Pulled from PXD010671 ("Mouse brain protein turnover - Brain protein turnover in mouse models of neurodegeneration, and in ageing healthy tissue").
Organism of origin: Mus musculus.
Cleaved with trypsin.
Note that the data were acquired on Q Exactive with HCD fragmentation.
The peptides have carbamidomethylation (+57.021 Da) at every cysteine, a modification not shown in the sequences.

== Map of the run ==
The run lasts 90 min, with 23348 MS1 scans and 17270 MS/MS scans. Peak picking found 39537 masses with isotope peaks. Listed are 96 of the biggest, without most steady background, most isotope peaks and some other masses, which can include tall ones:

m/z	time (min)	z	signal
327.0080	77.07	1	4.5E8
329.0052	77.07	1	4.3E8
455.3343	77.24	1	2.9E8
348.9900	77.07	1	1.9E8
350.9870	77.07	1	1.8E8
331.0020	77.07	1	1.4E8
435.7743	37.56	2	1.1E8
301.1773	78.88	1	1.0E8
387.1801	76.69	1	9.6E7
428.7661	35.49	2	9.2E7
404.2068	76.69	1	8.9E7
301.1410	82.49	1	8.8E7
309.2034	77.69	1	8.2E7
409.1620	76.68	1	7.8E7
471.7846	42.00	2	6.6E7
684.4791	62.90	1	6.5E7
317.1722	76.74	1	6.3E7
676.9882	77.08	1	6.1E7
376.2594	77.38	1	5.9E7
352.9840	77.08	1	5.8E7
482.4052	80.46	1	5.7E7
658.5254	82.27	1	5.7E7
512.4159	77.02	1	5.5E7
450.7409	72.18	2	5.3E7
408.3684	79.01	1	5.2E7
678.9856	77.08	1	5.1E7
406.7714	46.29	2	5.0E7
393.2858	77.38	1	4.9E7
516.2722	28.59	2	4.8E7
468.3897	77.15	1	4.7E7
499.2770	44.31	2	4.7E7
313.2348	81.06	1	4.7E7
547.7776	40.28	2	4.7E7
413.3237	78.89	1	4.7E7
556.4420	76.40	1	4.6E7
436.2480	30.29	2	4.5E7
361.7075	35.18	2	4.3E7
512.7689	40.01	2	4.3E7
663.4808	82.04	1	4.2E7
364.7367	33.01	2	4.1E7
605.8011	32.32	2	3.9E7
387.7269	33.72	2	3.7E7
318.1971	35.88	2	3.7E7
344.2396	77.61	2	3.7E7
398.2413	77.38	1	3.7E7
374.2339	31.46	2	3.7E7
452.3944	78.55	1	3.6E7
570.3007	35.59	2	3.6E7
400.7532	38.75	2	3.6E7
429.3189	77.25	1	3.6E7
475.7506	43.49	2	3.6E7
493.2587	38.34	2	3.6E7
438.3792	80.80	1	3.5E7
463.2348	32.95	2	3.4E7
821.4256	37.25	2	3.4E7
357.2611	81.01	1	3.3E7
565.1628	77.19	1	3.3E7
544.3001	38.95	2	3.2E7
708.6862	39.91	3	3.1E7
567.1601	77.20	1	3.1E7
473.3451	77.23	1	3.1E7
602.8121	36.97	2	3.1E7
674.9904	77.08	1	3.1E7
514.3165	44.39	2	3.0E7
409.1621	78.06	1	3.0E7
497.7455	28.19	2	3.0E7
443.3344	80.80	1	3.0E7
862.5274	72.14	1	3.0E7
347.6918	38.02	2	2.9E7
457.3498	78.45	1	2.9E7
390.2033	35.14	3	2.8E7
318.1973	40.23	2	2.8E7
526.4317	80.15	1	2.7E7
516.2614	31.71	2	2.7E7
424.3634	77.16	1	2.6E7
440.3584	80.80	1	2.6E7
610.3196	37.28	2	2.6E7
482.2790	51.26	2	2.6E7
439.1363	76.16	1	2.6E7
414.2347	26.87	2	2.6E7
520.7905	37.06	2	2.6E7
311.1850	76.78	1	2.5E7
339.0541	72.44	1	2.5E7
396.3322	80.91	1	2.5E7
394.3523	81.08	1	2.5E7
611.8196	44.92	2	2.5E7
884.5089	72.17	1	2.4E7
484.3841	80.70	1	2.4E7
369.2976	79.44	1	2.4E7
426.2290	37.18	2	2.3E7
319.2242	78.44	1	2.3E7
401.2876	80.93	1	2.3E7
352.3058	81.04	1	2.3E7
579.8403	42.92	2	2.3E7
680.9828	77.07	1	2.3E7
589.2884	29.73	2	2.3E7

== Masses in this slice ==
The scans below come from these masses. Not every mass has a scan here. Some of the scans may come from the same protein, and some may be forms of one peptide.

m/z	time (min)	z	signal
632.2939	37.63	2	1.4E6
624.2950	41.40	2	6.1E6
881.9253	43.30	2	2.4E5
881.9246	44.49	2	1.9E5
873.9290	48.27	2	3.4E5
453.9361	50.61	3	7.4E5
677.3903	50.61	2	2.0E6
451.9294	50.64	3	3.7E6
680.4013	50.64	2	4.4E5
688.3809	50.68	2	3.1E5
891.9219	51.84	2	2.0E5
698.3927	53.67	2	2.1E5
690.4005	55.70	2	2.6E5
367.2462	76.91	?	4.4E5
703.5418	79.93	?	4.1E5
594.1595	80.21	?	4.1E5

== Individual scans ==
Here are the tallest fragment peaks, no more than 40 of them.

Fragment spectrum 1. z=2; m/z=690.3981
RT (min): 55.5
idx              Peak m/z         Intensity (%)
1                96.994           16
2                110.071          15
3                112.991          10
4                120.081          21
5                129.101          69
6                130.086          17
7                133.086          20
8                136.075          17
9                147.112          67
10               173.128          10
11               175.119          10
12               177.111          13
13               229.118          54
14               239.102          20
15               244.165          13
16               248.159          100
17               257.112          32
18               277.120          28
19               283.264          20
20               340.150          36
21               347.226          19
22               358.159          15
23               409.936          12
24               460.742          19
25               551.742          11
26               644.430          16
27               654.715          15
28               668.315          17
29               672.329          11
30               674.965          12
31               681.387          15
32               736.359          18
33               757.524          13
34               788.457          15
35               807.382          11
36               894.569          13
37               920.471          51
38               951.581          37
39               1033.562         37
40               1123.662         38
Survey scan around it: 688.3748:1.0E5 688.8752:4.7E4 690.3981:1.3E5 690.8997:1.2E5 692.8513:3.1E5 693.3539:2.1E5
Potential peptides:
  (+26.02)-ETTAGHLALLVTK (0.90)
Protein: Solute carrier family 12 member 5 (Slc12a5, Q91V14)
Annotated peaks: y1 (147.112) | y2 (248.159) | y3 (347.226) | y6 (644.430) | y8 (894.569) | b2 (257.112) | b3 (358.159) | b7 (736.359) | b9 (920.471) | b9^2 (460.742) | b10 (1033.562) | y1-18 (129.101) | y1-17 (130.086) | b2-18 (239.102) | b3-18 (340.150) | a2 (229.118) | precursor-18^2 (681.387) | immonium H (110.071)

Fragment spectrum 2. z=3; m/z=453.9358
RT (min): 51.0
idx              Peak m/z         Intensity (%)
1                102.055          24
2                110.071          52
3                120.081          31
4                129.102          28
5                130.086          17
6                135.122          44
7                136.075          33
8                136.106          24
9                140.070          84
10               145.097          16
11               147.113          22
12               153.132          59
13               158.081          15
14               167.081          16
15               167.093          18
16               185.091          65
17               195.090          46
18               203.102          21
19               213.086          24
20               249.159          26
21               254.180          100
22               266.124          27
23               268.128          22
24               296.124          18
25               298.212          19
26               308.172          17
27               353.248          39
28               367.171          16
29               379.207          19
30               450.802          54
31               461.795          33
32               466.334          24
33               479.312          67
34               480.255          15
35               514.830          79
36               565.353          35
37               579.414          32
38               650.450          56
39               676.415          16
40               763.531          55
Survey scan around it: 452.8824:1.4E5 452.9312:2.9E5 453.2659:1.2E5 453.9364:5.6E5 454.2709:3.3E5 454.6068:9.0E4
Potential peptides:
  ETTAGHLALLVTK(+6.02) (0.99)
Protein: Solute carrier family 12 member 5 (Slc12a5, Q91V14)
Annotated peaks: y1 (153.132) | y2 (254.180) | y3 (353.248) | y4 (466.334) | y5 (579.414) | y6 (650.450) | y7 (763.531) | y8^2 (450.802) | y9^2 (479.312) | y10^2 (514.830) | y11^2 (565.353) | y1-18 (135.122) | y1-17 (136.106) | b2-18 (213.086) | a1 (102.055) | a2 (203.102) | internal-AGH (266.124) | internal-LAL (298.212) | internal-GHL (308.172) | internal-TAGH (367.171) | internal-AGHL (379.207) | immonium H (110.071)

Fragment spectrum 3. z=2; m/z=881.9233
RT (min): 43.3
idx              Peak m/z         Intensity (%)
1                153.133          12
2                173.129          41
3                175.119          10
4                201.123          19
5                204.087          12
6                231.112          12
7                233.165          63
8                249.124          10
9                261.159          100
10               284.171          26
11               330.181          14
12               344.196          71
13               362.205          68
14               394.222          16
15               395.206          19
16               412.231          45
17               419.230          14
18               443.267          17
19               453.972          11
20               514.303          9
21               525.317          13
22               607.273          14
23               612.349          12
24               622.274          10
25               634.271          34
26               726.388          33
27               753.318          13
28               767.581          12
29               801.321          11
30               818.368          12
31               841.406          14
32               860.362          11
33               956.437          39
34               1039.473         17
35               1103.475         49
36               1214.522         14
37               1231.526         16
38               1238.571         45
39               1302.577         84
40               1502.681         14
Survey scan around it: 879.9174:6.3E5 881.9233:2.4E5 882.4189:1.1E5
Potential peptides:
  IFTVAQM(+15.99)DDNSIQMK(+6.02) (0.99)
Protein: Solute carrier family 12 member 5 (Slc12a5, Q91V14) (or a close relative)
Annotated peaks: y1 (153.133) | y2 (284.171) | y3 (412.231) | y4 (525.317) | y5 (612.349) | y6 (726.388) | y7 (841.406) | y8 (956.437) | y9 (1103.475) | y10 (1231.526) | y11 (1302.577) | y13 (1502.681) | b2 (261.159) | b3 (362.205) | y3-18 (394.222) | y3-17 (395.206) | y9-64 (1039.473) | y10-17 (1214.522) | y10-18^2 (607.273) | y11-64 (1238.571) | b3-18 (344.196) | b4-18 (443.267) | b5-18 (514.303) | a2 (233.165) | internal-TV-28 (173.129) | internal-TV (201.123) | internal-FT-18 (231.112) | internal-FT (249.124)

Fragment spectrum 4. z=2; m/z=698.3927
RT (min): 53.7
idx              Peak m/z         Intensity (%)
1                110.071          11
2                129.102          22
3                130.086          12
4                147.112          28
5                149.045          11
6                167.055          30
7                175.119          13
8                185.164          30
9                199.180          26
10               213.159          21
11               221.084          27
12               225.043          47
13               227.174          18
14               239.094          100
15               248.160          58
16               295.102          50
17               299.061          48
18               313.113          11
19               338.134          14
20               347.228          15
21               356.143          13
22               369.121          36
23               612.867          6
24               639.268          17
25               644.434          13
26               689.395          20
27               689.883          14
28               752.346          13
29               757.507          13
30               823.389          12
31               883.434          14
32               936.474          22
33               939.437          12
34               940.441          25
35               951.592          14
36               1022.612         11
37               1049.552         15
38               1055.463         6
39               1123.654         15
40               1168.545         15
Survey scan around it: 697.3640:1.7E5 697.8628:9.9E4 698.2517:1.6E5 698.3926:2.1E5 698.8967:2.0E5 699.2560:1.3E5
Relative to scan 1, this peptide measures about 15.99 Da heavier. The peaks in common include scan 1's y1, y2, y3 and y6. Moved by the same mass: scan 1's b7 to 752.346, b9 to 936.474, b10 to 1049.552.
Potential peptides:
  (+42.01)-ETTAGHLALLVTK (0.80)
Protein: Solute carrier family 12 member 5 (Slc12a5, Q91V14), if the peptide is right
Annotated peaks: y1 (147.112) | y2 (248.160) | y3 (347.228) | y6 (644.434) | y7 (757.507) | y9 (951.592) | y10 (1022.612) | y12^2 (612.867) | b6 (639.268) | b7 (752.346) | b8 (823.389) | b9 (936.474) | b10 (1049.552) | y1-18 (129.102) | y1-17 (130.086) | b3-18 (356.143) | precursor-18^2 (689.395) | precursor-17^2 (689.883) | immonium H (110.071)

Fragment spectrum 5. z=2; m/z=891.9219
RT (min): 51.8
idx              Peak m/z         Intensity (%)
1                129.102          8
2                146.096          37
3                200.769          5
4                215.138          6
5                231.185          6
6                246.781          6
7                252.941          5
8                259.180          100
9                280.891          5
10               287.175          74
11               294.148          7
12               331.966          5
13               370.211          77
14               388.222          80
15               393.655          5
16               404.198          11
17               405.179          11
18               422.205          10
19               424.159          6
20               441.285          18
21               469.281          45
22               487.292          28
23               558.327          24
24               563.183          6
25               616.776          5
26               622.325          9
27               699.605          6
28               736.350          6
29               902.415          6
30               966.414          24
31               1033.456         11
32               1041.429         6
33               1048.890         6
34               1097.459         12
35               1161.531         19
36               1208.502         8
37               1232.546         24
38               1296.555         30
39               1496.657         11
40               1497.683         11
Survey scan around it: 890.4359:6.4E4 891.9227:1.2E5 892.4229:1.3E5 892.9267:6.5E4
Potential peptides:
  (+26.02)-IFTVAQMDDNSIQM(+15.99)K (0.90)
Protein: Solute carrier family 12 member 5 (Slc12a5, Q91V14) (or a close relative)
Annotated peaks: y2 (294.148) | y3 (422.205) | y5 (622.325) | y8 (966.414) | y9 (1097.459) | y11 (1296.555) | y13 (1496.657) | b2 (287.175) | b3 (388.222) | b4 (487.292) | b5 (558.327) | b10 (1161.531) | y1-18 (129.102) | y3-18 (404.198) | y3-17 (405.179) | y8-64 (902.415) | y9-64 (1033.456) | y10-17 (1208.502) | b3-18 (370.211) | b4-18 (469.281) | a2 (259.180)

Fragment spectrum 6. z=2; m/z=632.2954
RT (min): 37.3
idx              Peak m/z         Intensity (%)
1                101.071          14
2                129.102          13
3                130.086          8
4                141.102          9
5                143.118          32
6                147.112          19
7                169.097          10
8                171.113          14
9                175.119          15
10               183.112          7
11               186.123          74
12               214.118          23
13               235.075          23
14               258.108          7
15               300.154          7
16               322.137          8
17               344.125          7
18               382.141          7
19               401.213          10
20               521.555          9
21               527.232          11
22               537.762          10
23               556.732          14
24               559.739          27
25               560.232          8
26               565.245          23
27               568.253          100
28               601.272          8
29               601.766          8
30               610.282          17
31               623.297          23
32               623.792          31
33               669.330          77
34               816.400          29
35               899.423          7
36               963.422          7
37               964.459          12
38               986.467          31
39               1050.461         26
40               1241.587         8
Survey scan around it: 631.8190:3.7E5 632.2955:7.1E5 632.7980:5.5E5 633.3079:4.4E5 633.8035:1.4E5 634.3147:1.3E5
Potential peptides:
  NVSM(+15.99)FPGNPER (0.99)
Protein: Solute carrier family 12 member 5 (Slc12a5, Q91V14)
Annotated peaks: y1 (175.119) | y3 (401.213) | y6 (669.330) | y7 (816.400) | y9 (1050.461) | b2 (214.118) | y9-64 (986.467) | a2 (186.123) | internal-SM(+15.99)F (382.141)

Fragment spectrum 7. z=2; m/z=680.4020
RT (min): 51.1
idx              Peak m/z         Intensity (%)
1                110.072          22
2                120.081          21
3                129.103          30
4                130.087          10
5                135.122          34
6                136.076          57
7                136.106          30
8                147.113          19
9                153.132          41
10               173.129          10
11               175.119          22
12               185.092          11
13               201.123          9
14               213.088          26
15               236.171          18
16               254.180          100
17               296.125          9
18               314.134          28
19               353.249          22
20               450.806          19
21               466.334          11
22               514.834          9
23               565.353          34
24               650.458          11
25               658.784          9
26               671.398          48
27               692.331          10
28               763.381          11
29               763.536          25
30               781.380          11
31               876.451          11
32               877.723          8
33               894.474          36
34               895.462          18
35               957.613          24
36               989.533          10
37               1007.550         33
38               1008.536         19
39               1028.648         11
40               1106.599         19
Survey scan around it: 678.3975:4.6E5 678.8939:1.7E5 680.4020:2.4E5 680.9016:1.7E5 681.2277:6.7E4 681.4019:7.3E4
The same neutral mass as scan 2, at another charge and at about the same time. Recurring here: scan 2's y2, y3, y4, y6, y7, y8^2, y10^2 and y11^2.
Potential peptides:
  ETTAGHLALLVTK(+6.02) (0.99)
Protein: Solute carrier family 12 member 5 (Slc12a5, Q91V14)
Annotated peaks: y1 (153.132) | y2 (254.180) | y3 (353.249) | y4 (466.334) | y6 (650.458) | y7 (763.536) | y8^2 (450.806) | y9 (957.613) | y10 (1028.648) | y10^2 (514.834) | y11^2 (565.353) | b8 (781.380) | b9 (894.474) | b10 (1007.550) | b11 (1106.599) | y1-18 (135.122) | y1-17 (136.106) | y2-18 (236.171) | b2-18 (213.088) | b3-18 (314.134) | b7-18 (692.331) | b8-18 (763.381) | b9-18 (876.451) | b10-18 (989.533) | precursor-18^2 (671.398) | internal-VT-28 (173.129) | internal-VT (201.123) | immonium H (110.072)

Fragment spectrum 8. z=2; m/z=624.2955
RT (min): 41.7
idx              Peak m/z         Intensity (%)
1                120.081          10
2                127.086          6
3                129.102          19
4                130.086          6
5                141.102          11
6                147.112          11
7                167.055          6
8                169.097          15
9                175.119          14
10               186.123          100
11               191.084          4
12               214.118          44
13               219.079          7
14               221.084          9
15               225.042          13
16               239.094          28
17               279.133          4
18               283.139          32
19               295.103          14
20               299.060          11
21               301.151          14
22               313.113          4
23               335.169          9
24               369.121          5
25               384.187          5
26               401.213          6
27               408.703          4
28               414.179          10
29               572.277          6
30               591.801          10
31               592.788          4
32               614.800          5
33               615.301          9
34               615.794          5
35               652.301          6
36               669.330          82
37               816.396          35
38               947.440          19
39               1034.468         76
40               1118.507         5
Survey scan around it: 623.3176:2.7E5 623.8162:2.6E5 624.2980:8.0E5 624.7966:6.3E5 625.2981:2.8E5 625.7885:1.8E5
Compared with scan 6, the neutral mass is about 16.00 Da lighter. Recurring here: scan 6's b2, y1, y3, y6 and y7. Moved by the same mass: scan 6's y9 to 1034.468.
Potential peptides:
  NVSMFPGNPER (0.99)
Protein: Solute carrier family 12 member 5 (Slc12a5, Q91V14)
Annotated peaks: y1 (175.119) | y3 (401.213) | y5 (572.277) | y6 (669.330) | y6^2 (335.169) | y7 (816.396) | y7^2 (408.703) | y8 (947.440) | y9 (1034.468) | b2 (214.118) | b3 (301.151) | y3-17 (384.187) | y6-17 (652.301) | b3-18 (283.139) | b4-18 (414.179) | a2 (186.123) | internal-SM-28 (191.084) | internal-SM (219.079) | immonium F (120.081)

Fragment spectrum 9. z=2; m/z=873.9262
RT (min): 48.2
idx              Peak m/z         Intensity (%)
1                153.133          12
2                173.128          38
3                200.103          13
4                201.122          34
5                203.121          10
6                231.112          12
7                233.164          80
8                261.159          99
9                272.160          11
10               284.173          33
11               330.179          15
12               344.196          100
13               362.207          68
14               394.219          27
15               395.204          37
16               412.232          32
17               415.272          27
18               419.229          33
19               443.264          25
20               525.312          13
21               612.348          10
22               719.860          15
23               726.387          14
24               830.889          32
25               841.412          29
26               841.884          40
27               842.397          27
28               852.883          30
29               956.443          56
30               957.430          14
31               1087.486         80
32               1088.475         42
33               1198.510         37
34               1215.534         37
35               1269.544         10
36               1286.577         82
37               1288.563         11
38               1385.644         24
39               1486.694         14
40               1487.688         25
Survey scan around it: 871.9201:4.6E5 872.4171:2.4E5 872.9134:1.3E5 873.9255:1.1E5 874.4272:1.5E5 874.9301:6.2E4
Compared with scan 3, this peptide measures about 15.99 Da lighter. Recurring here: that scan's y1, y2, y3, y4, y5, y6, y7 and y8. Moved by the same mass: scan 3's y9 to 1087.486, y10 to 1215.534, y11 to 1286.577, y13 to 1486.694.
Potential peptides:
  IFTVAQMDDNSIQMK(+6.02) (0.99)
Protein: Solute carrier family 12 member 5 (Slc12a5, Q91V14) (or a close relative)
Annotated peaks: y1 (153.133) | y2 (284.173) | y3 (412.232) | y4 (525.312) | y5 (612.348) | y6 (726.387) | y7 (841.412) | y8 (956.443) | y9 (1087.486) | y10 (1215.534) | y11 (1286.577) | y12 (1385.644) | y13 (1486.694) | b2 (261.159) | b3 (362.207) | y3-18 (394.219) | y3-17 (395.204) | y10-17 (1198.510) | y11-17 (1269.544) | b3-18 (344.196) | b4-18 (443.264) | a2 (233.164) | internal-TV-28 (173.128) | internal-AQ (200.103) | internal-TV (201.122) | internal-TVA (272.160) | internal-FTVA (419.229) | y13+i (1487.688)

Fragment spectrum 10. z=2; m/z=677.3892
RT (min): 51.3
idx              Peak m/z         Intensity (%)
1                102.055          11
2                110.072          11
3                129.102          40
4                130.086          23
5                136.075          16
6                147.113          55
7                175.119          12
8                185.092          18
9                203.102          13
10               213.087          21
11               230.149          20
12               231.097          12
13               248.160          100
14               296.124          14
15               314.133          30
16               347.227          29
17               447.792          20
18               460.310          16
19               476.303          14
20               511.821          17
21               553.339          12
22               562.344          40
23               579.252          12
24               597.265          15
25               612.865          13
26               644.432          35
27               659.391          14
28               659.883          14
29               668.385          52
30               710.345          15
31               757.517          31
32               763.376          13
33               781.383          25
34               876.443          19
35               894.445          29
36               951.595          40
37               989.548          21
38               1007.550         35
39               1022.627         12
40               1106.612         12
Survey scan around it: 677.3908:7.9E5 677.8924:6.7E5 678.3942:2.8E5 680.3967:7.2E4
Against scan 2, this peptide measures about 6.02 Da lighter. Moved by the same mass: that scan's y1 to 147.113, y2 to 248.160, y3 to 347.227, y4 to 460.310, y6 to 644.432.
Potential peptides:
  ETTAGHLALLVTK (0.99)
Protein: Solute carrier family 12 member 5 (Slc12a5, Q91V14)
Annotated peaks: y1 (147.113) | y2 (248.160) | y3 (347.227) | y4 (460.310) | y6 (644.432) | y7 (757.517) | y8^2 (447.792) | y9 (951.595) | y9^2 (476.303) | y10 (1022.627) | y10^2 (511.821) | y11^2 (562.344) | y12^2 (612.865) | b2 (231.097) | b6 (597.265) | b7 (710.345) | b8 (781.383) | b10 (1007.550) | b11 (1106.612) | y1-18 (129.102) | y1-17 (130.086) | y2-18 (230.149) | y11-18^2 (553.339) | b2-18 (213.087) | b3-18 (314.133) | b6-18 (579.252) | b8-18 (763.376) | b10-18 (989.548) | a1 (102.055) | a2 (203.102) | precursor-18^2 (668.385) | immonium H (110.072)

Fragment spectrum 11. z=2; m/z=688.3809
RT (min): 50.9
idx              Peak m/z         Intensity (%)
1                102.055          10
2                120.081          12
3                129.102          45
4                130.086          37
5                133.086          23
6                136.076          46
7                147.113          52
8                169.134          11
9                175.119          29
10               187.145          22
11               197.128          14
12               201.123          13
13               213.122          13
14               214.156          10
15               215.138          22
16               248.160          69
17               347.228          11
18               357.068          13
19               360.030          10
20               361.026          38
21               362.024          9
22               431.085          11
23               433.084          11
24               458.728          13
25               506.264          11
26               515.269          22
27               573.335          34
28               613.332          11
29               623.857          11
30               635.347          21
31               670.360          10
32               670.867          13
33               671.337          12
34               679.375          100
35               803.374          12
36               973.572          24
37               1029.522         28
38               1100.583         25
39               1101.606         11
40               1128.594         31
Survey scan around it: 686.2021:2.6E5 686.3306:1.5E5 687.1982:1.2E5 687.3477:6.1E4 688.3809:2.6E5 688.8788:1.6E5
Potential peptides: no confident match

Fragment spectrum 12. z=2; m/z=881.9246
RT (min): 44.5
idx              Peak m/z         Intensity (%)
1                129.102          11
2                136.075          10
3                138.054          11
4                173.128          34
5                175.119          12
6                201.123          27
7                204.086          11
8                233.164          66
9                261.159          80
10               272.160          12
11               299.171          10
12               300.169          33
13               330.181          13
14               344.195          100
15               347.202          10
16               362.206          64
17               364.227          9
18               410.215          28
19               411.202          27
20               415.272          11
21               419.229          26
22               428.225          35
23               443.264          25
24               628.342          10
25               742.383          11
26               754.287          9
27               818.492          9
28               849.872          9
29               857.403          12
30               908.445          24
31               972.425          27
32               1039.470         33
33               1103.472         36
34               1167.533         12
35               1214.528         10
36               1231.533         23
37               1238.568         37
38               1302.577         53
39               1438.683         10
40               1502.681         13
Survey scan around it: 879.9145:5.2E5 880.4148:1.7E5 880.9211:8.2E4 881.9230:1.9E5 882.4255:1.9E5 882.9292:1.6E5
The same precursor as scan 3. A modification may sit on another residue here, which would move the fragments between the two sites. The peaks in common include scan 3's b2, b3, y9, y10, y11 and y13.
Potential peptides:
  IFTVAQMDDNSIQM(+15.99)K(+6.02) (0.99)
Protein: Solute carrier family 12 member 5 (Slc12a5, Q91V14) (or a close relative)
Annotated peaks: y2 (300.169) | y3 (428.225) | y5 (628.342) | y6 (742.383) | y7 (857.403) | y8 (972.425) | y9 (1103.472) | y10 (1231.533) | y11 (1302.577) | y13 (1502.681) | b2 (261.159) | b3 (362.206) | y3-64 (364.227) | y3-18 (410.215) | y3-17 (411.202) | y10-64 (1167.533) | y10-17 (1214.528) | y11-64 (1238.568) | y13-64 (1438.683) | b3-18 (344.195) | b4-18 (443.264) | a2 (233.164) | internal-TV-28 (173.128) | internal-TV (201.123) | internal-TVA (272.160) | internal-VAQ (299.171) | internal-FTVA (419.229)

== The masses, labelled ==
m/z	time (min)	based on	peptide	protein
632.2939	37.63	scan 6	NVSM(+15.99)FPGNPER	Slc12a5
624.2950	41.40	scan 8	NVSMFPGNPER	Slc12a5
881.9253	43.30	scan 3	IFTVAQM(+15.99)DDNSIQMK(+6.02)	Slc12a5 (or a close relative)
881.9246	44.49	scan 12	IFTVAQMDDNSIQM(+15.99)K(+6.02)	Slc12a5 (or a close relative)
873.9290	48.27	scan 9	IFTVAQMDDNSIQMK(+6.02)	Slc12a5 (or a close relative)
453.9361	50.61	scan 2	ETTAGHLALLVTK(+6.02)	Slc12a5
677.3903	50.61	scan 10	ETTAGHLALLVTK	Slc12a5
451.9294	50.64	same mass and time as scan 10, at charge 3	ETTAGHLALLVTK	Slc12a5
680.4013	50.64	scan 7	ETTAGHLALLVTK(+6.02)	Slc12a5
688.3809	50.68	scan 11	no label	-
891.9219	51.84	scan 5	(+26.02)-IFTVAQMDDNSIQM(+15.99)K	Slc12a5 (or a close relative)
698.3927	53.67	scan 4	(+42.01)-ETTAGHLALLVTK (uncertain)	Slc12a5, if the peptide is right
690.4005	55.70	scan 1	(+26.02)-ETTAGHLALLVTK	Slc12a5
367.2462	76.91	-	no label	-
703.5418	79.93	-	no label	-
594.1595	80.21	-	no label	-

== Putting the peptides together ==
- Scans 1, 2, 3, 5, 6, 7, 8, 9, 10 and 12: 3 peptides of Solute carrier family 12 member 5 (Slc12a5, Q91V14). These scans cover residues 820-843 and 881-895 of its 1138 residues. 1 of the peptides could also come from a close relative. Scan 4 may belong here too.